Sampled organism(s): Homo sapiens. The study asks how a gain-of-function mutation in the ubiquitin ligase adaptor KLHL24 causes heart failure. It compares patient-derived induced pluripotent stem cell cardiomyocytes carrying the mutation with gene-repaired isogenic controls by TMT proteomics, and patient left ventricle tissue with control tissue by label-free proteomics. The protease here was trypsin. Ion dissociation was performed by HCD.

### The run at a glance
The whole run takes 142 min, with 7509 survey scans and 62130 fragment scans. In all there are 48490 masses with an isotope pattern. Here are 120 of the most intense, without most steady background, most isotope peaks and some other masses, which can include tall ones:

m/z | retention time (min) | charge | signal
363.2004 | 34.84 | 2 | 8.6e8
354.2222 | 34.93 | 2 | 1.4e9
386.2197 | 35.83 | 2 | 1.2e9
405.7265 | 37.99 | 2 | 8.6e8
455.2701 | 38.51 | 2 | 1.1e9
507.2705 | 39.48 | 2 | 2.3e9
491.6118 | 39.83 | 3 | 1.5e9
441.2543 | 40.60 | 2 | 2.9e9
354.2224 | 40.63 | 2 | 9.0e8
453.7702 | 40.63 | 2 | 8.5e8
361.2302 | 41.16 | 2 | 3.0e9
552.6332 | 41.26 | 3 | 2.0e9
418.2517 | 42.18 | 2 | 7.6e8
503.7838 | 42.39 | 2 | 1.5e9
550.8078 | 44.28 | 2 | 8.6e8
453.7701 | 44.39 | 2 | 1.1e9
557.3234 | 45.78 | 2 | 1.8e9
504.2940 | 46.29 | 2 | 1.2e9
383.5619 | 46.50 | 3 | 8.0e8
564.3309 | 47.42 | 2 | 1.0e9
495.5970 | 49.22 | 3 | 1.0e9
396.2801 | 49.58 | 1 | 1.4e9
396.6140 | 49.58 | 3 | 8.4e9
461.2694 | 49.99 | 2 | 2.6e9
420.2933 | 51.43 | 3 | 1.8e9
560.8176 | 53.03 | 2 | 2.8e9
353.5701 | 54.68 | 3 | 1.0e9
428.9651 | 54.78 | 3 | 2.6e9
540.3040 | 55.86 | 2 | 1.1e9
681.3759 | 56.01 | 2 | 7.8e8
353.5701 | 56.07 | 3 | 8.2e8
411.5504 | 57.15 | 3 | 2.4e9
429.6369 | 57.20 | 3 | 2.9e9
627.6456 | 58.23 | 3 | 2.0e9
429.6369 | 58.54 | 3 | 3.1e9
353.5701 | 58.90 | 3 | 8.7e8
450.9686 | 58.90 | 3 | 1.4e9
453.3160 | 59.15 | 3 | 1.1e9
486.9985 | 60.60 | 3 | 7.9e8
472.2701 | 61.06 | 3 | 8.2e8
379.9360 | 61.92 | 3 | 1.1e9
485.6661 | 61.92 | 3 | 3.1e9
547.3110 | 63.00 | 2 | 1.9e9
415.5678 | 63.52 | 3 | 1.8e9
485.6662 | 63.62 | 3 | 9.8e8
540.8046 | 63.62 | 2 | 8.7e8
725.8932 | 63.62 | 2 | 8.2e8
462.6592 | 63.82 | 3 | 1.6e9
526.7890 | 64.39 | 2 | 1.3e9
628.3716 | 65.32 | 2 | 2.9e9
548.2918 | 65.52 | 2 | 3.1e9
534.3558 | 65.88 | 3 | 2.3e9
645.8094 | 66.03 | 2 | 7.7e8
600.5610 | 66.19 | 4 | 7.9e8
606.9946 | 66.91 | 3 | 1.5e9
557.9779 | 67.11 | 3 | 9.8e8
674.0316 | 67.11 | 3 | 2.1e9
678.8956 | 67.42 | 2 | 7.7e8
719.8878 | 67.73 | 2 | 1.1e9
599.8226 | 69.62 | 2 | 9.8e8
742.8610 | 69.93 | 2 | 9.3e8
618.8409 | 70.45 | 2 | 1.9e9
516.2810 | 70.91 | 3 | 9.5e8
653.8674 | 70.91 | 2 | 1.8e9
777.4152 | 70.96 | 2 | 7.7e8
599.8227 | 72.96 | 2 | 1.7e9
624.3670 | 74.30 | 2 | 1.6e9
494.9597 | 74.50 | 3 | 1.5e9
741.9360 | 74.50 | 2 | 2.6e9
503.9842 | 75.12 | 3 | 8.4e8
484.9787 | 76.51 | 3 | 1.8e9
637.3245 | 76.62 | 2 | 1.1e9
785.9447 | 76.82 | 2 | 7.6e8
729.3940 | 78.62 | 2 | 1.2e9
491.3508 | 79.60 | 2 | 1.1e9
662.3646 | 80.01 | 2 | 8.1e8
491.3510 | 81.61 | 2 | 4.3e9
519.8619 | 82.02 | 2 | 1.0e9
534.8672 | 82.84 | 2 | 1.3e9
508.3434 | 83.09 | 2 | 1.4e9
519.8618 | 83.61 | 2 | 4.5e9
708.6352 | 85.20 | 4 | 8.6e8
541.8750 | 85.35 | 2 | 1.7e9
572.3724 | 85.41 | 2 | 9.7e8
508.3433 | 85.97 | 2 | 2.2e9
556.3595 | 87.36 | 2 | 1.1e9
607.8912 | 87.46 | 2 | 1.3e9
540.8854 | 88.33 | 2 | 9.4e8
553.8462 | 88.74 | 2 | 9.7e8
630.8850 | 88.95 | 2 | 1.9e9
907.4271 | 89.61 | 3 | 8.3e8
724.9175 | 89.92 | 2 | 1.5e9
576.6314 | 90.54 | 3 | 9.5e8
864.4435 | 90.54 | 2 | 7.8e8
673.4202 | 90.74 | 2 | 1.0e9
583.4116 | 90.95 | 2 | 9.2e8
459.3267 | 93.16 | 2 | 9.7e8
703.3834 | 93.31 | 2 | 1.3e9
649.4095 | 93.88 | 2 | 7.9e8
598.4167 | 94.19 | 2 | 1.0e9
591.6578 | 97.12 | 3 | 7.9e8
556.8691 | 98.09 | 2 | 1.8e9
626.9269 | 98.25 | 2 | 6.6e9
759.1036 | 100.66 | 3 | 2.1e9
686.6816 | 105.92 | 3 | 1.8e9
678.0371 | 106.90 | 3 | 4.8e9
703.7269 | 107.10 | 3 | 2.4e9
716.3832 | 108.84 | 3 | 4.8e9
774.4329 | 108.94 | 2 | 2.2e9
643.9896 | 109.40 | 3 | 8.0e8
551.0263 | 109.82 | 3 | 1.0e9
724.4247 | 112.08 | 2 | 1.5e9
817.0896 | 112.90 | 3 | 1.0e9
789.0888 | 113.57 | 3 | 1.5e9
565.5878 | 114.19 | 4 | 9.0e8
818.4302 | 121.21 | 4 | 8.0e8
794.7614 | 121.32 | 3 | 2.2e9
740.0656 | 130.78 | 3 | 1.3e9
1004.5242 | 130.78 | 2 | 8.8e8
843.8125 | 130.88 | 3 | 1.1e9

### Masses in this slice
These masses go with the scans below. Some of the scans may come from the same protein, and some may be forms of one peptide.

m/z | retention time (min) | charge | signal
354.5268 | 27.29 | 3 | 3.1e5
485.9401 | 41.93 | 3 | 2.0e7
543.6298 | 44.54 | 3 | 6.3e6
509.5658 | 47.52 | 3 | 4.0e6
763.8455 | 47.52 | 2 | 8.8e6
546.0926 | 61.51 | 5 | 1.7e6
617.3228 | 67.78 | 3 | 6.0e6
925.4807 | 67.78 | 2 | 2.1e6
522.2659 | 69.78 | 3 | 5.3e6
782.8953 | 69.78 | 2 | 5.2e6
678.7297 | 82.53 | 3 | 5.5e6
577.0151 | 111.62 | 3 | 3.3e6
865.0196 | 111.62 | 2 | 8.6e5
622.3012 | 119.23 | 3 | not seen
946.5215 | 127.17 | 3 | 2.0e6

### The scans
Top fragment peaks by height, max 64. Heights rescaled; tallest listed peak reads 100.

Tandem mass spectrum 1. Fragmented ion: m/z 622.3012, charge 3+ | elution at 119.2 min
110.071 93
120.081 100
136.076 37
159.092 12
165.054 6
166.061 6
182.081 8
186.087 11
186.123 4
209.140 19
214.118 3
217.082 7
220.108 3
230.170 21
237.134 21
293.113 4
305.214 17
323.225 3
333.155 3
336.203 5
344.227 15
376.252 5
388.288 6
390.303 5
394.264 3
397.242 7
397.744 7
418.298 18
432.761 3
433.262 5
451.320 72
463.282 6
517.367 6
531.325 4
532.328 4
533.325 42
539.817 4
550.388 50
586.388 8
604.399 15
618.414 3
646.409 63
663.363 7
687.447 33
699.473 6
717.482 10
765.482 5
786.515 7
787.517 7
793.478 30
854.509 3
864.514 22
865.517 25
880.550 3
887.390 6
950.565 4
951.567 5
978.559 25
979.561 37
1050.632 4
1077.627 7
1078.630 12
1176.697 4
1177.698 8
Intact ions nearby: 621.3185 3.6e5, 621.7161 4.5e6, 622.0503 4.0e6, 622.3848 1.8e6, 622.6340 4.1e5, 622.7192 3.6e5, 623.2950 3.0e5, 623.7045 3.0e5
Peaks accounted for: none made
Leading candidate: unknown
A peptide near this m/z would explain some peaks: (tmtpro)-LDLFANVVHVK(tmtpro) (3+, m/z 621.72): y1 451.320, b2 533.325, y2 550.388, b3 646.409, y3 687.447, y4 786.515, b4 793.478, b5 864.514, b6 978.559, b7 1077.627, b8 1176.697

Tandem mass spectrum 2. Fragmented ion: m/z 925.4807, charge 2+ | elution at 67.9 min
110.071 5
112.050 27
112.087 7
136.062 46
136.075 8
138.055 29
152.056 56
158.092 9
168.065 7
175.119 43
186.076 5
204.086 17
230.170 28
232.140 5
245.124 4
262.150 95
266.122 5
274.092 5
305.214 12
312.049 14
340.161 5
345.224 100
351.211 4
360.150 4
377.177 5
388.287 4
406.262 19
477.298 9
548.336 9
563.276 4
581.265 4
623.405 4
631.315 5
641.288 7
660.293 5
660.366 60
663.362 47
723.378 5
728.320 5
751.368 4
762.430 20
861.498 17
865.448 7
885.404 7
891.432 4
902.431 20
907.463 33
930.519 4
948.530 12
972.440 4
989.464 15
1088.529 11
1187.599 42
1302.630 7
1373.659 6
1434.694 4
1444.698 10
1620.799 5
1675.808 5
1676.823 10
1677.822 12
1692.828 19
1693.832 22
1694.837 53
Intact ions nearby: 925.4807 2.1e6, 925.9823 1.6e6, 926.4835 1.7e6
Peaks accounted for: y1 +R 175.119, y2 +S 262.150, y3 +D 377.177, y5 +SV 563.276, y9 902.431, y10 +S 989.464, y11 +V 1088.529, y12 +V 1187.599, y13 +D 1302.630, y14 +A 1373.659, y15 +A 1444.698, b1 +(tmtpro)-T 406.262, b2 +A 477.298, b3 +A 548.336, b4 +D 663.362, b5 +V 762.430, b6 +V 861.498, b7 +S 948.530, y1-NH3 158.092, y2-NH3 245.124, y3-NH3 360.150, y6-NH3 660.293, y9-NH3 885.404, y10-NH3 972.440, b7-H2O 930.519, int PGAN 340.161, imm(R-NH3) 112.087, intact tag 305.214
Leading candidate: (tmtpro)-TAADVVSPGANSVDSR
Conf.: 99%
From: OTU domain-containing protein 4 (OTUD4, Q01804)

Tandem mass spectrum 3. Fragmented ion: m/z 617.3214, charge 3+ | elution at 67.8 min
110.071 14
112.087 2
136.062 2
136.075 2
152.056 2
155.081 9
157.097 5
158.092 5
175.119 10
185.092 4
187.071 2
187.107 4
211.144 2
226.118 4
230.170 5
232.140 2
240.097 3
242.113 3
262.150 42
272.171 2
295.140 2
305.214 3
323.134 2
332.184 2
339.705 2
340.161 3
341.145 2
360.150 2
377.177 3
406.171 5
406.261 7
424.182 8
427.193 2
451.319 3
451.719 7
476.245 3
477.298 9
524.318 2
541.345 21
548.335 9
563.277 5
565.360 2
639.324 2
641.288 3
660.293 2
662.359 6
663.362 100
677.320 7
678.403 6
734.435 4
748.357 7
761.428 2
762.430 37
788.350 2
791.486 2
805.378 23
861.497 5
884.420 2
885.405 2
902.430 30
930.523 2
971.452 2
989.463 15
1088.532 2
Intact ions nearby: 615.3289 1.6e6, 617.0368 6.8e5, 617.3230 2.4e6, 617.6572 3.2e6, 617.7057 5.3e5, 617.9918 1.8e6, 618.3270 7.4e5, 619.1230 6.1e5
Same neutral mass as scan 2, at another charge and at about the same time. Shared peaks include that scan's b6, y1, y2, y3, y5, y9, y10 and y11.
Peaks accounted for: y1 +R 175.119, y2 +S 262.150, y3 +D 377.177, y4 +V 476.245, y5 +S 563.277, y6 +N 677.320, y7 +A 748.357, y8 +G 805.378, y9 +P 902.430, y9++ 451.719, y10 +S 989.463, y11 +V 1088.532, b1 +(tmtpro)-T 406.261, b2 +A 477.298, b3 +A 548.335, b4 +D 663.362, b5 +V 762.430, b6 +V 861.497, y1-NH3 158.092, y3-NH3 360.150, y6-NH3 660.293, y8-NH3 788.350, y9-H2O 884.420, y9-NH3 885.405, y10-H2O 971.452, b7-H2O 930.523, a5 734.435, int PG 155.081, int SP-CO 157.097, int SP 185.092, int AD 187.071, int VS 187.107, int PGA 226.118, int SPG 242.113, int PGAN 340.161, int PGANS 427.193, imm(R-NH3) 112.087, intact tag 305.214
Leading candidate: (tmtpro)-TAADVVSPGANSVDSR
Conf.: 99%
From: OTU domain-containing protein 4 (OTUD4, Q01804)

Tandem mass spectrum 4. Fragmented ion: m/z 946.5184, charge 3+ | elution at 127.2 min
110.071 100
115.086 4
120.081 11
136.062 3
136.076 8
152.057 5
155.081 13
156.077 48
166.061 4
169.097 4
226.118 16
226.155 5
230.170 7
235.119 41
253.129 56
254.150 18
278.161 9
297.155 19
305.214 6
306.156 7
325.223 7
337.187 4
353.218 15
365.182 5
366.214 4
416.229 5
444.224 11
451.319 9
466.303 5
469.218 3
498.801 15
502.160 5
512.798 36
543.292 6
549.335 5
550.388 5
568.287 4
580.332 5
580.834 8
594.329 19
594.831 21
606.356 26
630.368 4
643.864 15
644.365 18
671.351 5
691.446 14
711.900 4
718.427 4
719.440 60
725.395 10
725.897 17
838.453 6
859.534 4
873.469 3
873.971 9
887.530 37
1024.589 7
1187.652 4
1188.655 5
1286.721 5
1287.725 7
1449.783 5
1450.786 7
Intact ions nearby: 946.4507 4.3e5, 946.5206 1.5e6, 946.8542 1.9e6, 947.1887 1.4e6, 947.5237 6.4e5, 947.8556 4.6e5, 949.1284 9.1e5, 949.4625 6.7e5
Peaks accounted for: none made
Leading candidate: not identified

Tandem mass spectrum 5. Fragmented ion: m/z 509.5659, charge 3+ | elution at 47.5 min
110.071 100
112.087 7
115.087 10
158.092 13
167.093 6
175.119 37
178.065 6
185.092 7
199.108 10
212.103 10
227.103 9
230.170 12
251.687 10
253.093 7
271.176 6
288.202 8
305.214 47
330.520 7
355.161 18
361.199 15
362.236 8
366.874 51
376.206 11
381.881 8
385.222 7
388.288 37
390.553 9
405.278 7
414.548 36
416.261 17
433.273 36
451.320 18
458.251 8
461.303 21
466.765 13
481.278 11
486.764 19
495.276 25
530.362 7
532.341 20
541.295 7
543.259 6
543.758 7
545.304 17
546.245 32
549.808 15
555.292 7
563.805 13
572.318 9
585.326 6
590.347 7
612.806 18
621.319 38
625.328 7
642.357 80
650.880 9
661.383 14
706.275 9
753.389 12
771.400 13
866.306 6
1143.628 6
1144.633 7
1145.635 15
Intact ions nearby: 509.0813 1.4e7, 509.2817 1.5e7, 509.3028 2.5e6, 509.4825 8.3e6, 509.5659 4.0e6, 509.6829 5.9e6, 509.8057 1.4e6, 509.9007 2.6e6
Peaks accounted for: y1 +R 175.119, y4 +PNC(cam) 546.245, y5 +C(cam) 706.275, y6 +C(cam) 866.306, b1 +(tmtpro)-G 362.236, b2 +A 433.273, b3 +V 532.341, b4 +E 661.383, y1-NH3 158.092, a2 405.278, imm(R-NH3) 112.087, intact tag 305.214
Leading candidate: (tmtpro)-GAVEC(cam)C(cam)PNC(cam)R
Conf.: 99%
From: DnaJ homolog subfamily A member 1 (DNAJA1, P31689)

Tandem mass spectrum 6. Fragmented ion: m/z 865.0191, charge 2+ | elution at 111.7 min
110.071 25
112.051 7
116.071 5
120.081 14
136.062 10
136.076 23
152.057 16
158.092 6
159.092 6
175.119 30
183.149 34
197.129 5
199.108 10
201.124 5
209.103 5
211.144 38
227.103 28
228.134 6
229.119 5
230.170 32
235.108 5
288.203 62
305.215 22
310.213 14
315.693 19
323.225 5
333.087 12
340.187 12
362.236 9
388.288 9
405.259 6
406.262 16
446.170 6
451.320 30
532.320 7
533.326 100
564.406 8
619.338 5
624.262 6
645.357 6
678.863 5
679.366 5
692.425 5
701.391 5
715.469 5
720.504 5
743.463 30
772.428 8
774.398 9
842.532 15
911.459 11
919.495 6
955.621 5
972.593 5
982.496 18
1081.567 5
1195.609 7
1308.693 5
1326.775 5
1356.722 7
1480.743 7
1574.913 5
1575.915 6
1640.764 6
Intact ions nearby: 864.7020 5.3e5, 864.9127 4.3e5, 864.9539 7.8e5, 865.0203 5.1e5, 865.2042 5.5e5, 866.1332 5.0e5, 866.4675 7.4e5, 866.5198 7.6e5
Peaks accounted for: y1 +K(tmtpro) 451.320, b1 +(tmtpro)-G 362.236, b4 +PQN 701.391, b5 +A 772.428, b6 +F 919.495, imm(F) 120.081, intact tag 305.215
Leading candidate: (tmtpro)-GPQNAFFLVK(tmtpro)
Conf.: 90%
From: Transcriptional enhancer factor TEF-1 (TEAD1, P28347)

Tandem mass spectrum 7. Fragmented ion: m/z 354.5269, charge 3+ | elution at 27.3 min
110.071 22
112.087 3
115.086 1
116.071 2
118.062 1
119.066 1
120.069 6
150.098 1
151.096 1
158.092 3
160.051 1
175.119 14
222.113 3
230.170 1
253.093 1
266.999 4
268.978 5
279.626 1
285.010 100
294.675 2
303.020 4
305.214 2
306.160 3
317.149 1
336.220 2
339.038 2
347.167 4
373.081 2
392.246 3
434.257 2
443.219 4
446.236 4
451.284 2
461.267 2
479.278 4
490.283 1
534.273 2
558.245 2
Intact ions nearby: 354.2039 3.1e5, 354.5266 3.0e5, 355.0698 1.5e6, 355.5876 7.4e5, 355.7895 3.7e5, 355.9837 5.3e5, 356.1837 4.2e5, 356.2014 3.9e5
Peaks accounted for: y1 +R 175.119, y3 +GD 347.167, y4 +V 446.236, b1 +(tmtpro)-S 392.246, b2 +S 479.278, y1-NH3 158.092, b2-H2O 461.267, a2 451.284, imm(H) 110.071, imm(R-NH3) 112.087, intact tag 305.214
Leading candidate: (tmtpro)-SSHVGDR
Conf.: 99%
From: OTU domain-containing protein 4 (OTUD4, Q01804)

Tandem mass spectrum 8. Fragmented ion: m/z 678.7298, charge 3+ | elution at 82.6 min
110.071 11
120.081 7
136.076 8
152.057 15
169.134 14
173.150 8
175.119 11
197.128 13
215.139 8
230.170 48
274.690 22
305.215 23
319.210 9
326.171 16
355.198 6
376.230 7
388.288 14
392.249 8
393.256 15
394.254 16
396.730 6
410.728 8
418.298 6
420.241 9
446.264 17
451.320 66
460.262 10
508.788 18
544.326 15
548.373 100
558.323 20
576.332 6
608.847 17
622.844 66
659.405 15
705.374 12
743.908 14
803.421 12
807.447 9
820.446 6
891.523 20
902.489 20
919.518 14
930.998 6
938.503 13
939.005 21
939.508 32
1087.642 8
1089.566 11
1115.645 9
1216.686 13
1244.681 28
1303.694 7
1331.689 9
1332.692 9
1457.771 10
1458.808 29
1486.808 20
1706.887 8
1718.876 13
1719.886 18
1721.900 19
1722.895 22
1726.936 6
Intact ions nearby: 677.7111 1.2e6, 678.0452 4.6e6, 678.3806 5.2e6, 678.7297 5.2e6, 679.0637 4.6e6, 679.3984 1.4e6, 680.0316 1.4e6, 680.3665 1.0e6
Peaks accounted for: y1 +K(tmtpro) 451.320, y2 +P 548.373, y2++ 274.690, b4 820.446, b4++ 410.728, b5 +V 919.518, b5++ 460.262, b6++ +P 508.788, b7 +V 1115.645, b7++ 558.323, b8 +E 1244.681, b8++ 622.844, b10 +LE 1486.808, b10++ 743.908, y3-H2O 659.405, b4-NH3 803.421, b5-NH3 902.489, a5 891.523, a7 1087.642, a8 1216.686, a10 1458.808, int VP-CO 169.134, int VP 197.128, int PVE 326.171, intact tag 305.215
Leading candidate: (tmtpro)-ERETVPVELEPK(tmtpro)
Conf.: 99%
From: OTU domain-containing protein 4 (OTUD4, Q01804)

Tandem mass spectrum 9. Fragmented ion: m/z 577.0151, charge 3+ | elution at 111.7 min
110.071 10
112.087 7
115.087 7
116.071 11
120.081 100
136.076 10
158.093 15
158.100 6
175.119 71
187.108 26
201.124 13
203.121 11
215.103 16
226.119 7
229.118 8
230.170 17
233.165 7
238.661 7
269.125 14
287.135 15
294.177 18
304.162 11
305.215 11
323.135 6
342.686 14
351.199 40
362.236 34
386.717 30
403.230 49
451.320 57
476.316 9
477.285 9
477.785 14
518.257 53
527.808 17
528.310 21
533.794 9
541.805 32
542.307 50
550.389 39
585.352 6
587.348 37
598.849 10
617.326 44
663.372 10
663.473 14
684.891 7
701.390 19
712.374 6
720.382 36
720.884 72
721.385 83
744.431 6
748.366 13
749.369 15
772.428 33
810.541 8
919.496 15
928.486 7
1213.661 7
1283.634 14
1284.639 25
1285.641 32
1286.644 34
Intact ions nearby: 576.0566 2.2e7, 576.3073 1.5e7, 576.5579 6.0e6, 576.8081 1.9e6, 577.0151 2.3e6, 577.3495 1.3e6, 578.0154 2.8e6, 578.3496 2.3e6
Same neutral mass as scan 6, in a different charge state and at about the same time. Recurring here: scan 6's b1, b4, b5, b6 and y1.
Peaks accounted for: y1 +K(tmtpro) 451.320, y2 +V 550.389, y3 +L 663.473, y4 +F 810.541, b1 +(tmtpro)-G 362.236, b3 +PQ 587.348, b4 +N 701.390, b5 +A 772.428, b6 +F 919.496, a5 744.431, imm(F) 120.081, intact tag 305.215
Leading candidate: (tmtpro)-GPQNAFFLVK(tmtpro)
Conf.: 99%
From: Transcriptional enhancer factor TEF-1 (TEAD1, P28347)
Likely also present: (tmtpro)-HRLQNEIEDLMVDVER (4+, m/z 575.81): y1 175.119, y2 304.162, y3 403.230, y4 518.257, y5 617.326, y6 748.366

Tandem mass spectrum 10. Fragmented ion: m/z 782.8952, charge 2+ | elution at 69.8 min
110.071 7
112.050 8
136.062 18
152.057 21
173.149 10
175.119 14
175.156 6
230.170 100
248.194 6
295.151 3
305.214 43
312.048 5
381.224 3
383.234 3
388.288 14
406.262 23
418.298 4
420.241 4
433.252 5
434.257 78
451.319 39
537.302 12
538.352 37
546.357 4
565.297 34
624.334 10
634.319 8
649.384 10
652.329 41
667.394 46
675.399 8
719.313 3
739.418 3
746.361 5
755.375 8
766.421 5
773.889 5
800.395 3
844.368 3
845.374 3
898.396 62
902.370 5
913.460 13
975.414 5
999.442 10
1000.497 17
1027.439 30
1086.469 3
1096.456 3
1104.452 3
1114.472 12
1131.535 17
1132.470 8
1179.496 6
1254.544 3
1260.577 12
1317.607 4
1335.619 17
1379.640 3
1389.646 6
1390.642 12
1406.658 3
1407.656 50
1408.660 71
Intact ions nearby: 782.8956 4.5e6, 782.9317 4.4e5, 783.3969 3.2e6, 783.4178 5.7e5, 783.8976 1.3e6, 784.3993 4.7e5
Peaks accounted for: y1 +K(tmtpro) 451.319, y2 +S 538.352, y3 +E 667.394, y5 +MD 913.460, y6 +S 1000.497, y7 +M 1131.535, b1 +(tmtpro)-E 434.257, b2 +M 565.297, b3 +S 652.329, b5 +MD 898.396, b6 +E 1027.439, b7 +S 1114.472, y3-H2O 649.384, b3-H2O 634.319, b7-H2O 1096.456, a1 406.262, a2 537.302, a3 624.334, a6 999.442, a7 1086.469, precursor-H2O++ 773.889, intact tag 305.214
Leading candidate: (tmtpro)-EMSMDESK(tmtpro)
Conf.: 99%
From: Leiomodin-1 (LMOD1, P29536)

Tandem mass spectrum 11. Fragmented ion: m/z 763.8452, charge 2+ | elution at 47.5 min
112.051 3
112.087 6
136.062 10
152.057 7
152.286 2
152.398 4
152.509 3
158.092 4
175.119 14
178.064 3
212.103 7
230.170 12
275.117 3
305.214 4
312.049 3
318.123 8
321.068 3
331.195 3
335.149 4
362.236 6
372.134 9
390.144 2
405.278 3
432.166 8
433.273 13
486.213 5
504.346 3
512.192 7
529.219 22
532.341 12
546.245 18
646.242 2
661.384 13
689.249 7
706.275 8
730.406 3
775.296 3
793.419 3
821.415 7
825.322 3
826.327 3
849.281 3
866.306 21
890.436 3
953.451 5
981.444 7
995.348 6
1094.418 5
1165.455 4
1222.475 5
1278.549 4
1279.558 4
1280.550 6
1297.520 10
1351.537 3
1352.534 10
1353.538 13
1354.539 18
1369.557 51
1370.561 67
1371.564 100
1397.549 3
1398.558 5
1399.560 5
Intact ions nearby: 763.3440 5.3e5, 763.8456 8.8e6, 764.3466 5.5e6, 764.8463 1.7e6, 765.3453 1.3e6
Same neutral mass as scan 5, in a different charge state and at about the same time. Shared peaks include scan 5's b1, b2, b3, b4, y1, y4, y5 and y6.
Peaks accounted for: y1 +R 175.119, y2 +C(cam) 335.149, y4 +PN 546.245, y5 +C(cam) 706.275, y6 +C(cam) 866.306, y7 +E 995.348, y8 +V 1094.418, y9 +A 1165.455, b1 +(tmtpro)-G 362.236, b2 +A 433.273, b3 +V 532.341, b4 +E 661.384, b5 +C(cam) 821.415, b6 +C(cam) 981.444, y1-NH3 158.092, y2-NH3 318.123, y3-NH3 432.166, y4-NH3 529.219, y5-NH3 689.249, y6-NH3 849.281, a2 405.278, a3 504.346, a5 793.419, a6 953.451, int C(cam)PN 372.134, imm(R-NH3) 112.087, intact tag 305.214
Leading candidate: (tmtpro)-GAVEC(cam)C(cam)PNC(cam)R
Conf.: 99%
From: DnaJ homolog subfamily A member 1 (DNAJA1, P31689)

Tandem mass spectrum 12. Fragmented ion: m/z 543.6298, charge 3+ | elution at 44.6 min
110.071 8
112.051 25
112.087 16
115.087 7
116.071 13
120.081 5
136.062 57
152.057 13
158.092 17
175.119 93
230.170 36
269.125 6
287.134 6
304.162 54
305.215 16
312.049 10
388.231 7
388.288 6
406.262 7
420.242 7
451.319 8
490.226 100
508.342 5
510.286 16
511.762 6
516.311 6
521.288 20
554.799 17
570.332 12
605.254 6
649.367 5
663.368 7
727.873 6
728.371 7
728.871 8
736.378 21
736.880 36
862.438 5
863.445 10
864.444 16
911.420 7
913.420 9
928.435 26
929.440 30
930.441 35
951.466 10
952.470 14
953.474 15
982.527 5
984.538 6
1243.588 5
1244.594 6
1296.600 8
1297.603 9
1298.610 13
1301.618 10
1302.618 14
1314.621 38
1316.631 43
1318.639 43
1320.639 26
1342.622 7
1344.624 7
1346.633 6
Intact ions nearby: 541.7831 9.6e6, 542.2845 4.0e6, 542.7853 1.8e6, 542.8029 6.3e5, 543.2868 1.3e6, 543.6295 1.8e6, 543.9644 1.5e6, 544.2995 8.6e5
Peaks accounted for: y1 +R 175.119, y2 +E 304.162, y4 +GE 490.226, y5 +N(deam) 605.254, y7++ +AK(tmtpro) 554.799, b1 +(tmtpro)-T 406.262, b2 +D 521.288, b5++ +AK(tmtpro)N(deam) 570.332, b7++ +GE 663.368, y1-NH3 158.092, y2-NH3 287.134, imm(R-NH3) 112.087, intact tag 305.215
Leading candidate: (tmtpro)-TDAK(tmtpro)N(deam)GEER
Conf.: 99%
From: Leiomodin-1 (LMOD1, P29536)

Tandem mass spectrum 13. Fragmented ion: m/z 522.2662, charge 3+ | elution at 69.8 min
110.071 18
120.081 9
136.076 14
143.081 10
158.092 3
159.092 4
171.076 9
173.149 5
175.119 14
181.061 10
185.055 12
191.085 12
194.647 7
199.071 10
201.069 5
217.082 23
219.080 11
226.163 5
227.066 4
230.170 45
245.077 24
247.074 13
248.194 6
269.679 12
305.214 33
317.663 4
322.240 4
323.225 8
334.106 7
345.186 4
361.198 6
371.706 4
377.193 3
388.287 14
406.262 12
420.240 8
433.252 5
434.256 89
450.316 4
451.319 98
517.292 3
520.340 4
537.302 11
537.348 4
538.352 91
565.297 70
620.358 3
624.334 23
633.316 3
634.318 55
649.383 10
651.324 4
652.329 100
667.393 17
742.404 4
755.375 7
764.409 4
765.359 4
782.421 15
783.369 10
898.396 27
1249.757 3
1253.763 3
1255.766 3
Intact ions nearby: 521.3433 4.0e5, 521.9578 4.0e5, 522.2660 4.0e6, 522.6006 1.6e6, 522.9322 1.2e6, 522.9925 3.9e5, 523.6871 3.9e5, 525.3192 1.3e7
Same neutral mass as scan 10, in a different charge state and at about the same time. Recurring here: that scan's b1, b2, b3, b5, y1, y2 and y3.
Peaks accounted for: y1 +K(tmtpro) 451.319, y1++ 226.163, y2 +S 538.352, y2++ 269.679, y3 +E 667.393, y4 +D 782.421, b1 +(tmtpro)-E 434.256, b2 +M 565.297, b3 +S 652.329, b4 +M 783.369, b5 +D 898.396, y2-H2O 520.340, y3-H2O 649.383, y4-H2O 764.409, b3-H2O 634.318, b4-H2O 765.359, a1 406.262, a2 537.302, a3 624.334, a4 755.375, int MS-CO 191.085, int ES-H2O 199.071, int MS-H2O 201.069, int ES 217.082, int MS 219.080, int DE-H2O 227.066, int DE 245.077, int MD 247.074, int SMD 334.106, intact tag 305.214
Leading candidate: (tmtpro)-EMSMDESK(tmtpro)
Conf.: 99%
From: Leiomodin-1 (LMOD1, P29536)

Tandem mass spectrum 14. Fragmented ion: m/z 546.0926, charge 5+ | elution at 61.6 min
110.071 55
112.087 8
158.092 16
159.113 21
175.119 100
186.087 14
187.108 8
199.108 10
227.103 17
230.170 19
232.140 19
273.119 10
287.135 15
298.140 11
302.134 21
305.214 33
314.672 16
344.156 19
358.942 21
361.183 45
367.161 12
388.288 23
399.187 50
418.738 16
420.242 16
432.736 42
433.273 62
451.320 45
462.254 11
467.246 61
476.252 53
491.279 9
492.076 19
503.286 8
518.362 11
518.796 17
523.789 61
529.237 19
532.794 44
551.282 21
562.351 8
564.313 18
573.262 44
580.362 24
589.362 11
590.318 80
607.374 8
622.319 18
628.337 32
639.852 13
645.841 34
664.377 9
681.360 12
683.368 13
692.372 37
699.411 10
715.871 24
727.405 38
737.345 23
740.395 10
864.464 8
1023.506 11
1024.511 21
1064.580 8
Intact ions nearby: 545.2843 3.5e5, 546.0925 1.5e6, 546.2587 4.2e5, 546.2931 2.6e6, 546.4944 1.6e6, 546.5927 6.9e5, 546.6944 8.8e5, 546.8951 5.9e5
Peaks accounted for: y1 +R 175.119, y2 +G 232.140, y3 +E 361.183, y5 +PD 573.262, y5++ 287.135, y6++ +K(tmtpro) 503.286, y8++ +SS 590.318, y9++ +V 639.852, y10++ +S 683.368, b2 +(tmtpro)-GE 491.279, b3 +H 628.337, b3++ 314.672, b4 +V 727.405, b5 +H 864.464, b5++ 432.736, b6++ +S 476.252, b7 +L 1064.580, b7++ 532.794, b9++ +PE 645.841, b10++ +A 681.360, y1-NH3 158.092, y3-NH3 344.156, b6-H2O++ 467.246, b7-H2O++ 523.789, b11-H2O++ 715.871, a4 699.411, int SV-CO 159.113, int SV 187.108, int PE-CO 199.108, int PE 227.103, int PEA 298.140, int SSK(tmtpro)-H2O 589.362, int SSK(tmtpro) 607.374, imm(H) 110.071, imm(R-NH3) 112.087, intact tag 305.214
Leading candidate: (tmtpro)-GEHVHSLPEASVSSK(tmtpro)PDEGR
Conf.: 99%
From: OTU domain-containing protein 4 (OTUD4, Q01804)

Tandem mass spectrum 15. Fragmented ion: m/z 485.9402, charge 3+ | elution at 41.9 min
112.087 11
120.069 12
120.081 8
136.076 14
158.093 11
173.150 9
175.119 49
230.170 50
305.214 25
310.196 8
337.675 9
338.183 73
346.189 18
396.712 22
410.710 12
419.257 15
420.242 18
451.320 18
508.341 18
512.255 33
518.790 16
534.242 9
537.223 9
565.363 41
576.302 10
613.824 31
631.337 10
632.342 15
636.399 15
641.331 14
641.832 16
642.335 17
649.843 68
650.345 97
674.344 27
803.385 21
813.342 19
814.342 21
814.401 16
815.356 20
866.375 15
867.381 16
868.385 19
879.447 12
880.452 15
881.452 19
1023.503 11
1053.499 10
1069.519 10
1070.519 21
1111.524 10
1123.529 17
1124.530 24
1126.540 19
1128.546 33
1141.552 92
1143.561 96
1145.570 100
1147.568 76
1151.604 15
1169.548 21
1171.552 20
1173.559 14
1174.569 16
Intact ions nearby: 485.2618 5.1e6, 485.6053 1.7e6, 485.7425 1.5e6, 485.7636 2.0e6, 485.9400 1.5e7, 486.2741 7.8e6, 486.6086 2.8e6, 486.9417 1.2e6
Peaks accounted for: y1 +K(tmtpro) 451.320, y2 +G 508.341, y3 +G 565.363, y4 +A 636.399, y7++ +RDE 518.790, b1 +(tmtpro)-D 420.242, b3++ +RD 346.189, b4++ +E 410.710, b3-NH3 674.344, b3-NH3++ 337.675, b4-NH3 803.385, imm(R-NH3) 112.087, intact tag 305.214
Leading candidate: (tmtpro)-DRDEAGGK(tmtpro)
Conf.: 90%
From: Leiomodin-1 (LMOD1, P29536)

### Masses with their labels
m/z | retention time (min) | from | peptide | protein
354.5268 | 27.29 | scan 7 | (tmtpro)-SSHVGDR | OTUD4
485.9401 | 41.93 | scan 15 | (tmtpro)-DRDEAGGK(tmtpro) | LMOD1
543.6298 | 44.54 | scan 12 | (tmtpro)-TDAK(tmtpro)N(deam)GEER | LMOD1
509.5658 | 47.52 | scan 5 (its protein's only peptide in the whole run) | (tmtpro)-GAVEC(cam)C(cam)PNC(cam)R | DNAJA1 (rests on one peptide)
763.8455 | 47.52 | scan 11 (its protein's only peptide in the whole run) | (tmtpro)-GAVEC(cam)C(cam)PNC(cam)R | DNAJA1 (rests on one peptide)
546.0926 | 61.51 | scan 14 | (tmtpro)-GEHVHSLPEASVSSK(tmtpro)PDEGR | OTUD4
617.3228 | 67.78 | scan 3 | (tmtpro)-TAADVVSPGANSVDSR | OTUD4
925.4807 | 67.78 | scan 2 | (tmtpro)-TAADVVSPGANSVDSR | OTUD4
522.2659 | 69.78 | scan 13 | (tmtpro)-EMSMDESK(tmtpro) | LMOD1
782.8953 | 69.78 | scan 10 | (tmtpro)-EMSMDESK(tmtpro) | LMOD1
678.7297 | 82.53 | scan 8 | (tmtpro)-ERETVPVELEPK(tmtpro) | OTUD4
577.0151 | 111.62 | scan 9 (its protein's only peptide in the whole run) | (tmtpro)-GPQNAFFLVK(tmtpro) | TEAD1 (rests on one peptide)
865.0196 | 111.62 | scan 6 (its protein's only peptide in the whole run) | (tmtpro)-GPQNAFFLVK(tmtpro) | TEAD1 (rests on one peptide)
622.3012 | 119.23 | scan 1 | unassigned | -
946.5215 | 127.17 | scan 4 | unassigned | -

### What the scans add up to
- Scans 2, 3, 7, 8 and 14: 4 peptides of OTU domain-containing protein 4 (OTUD4, Q01804). These scans cover residues 494-500, 917-936, 971-982 and 1000-1015 of its 1114 residues.
- Scans 10, 12, 13 and 15: 3 peptides of Leiomodin-1 (LMOD1, P29536). These scans cover residues 83-90, 96-104 and 137-144 of its 600 residues.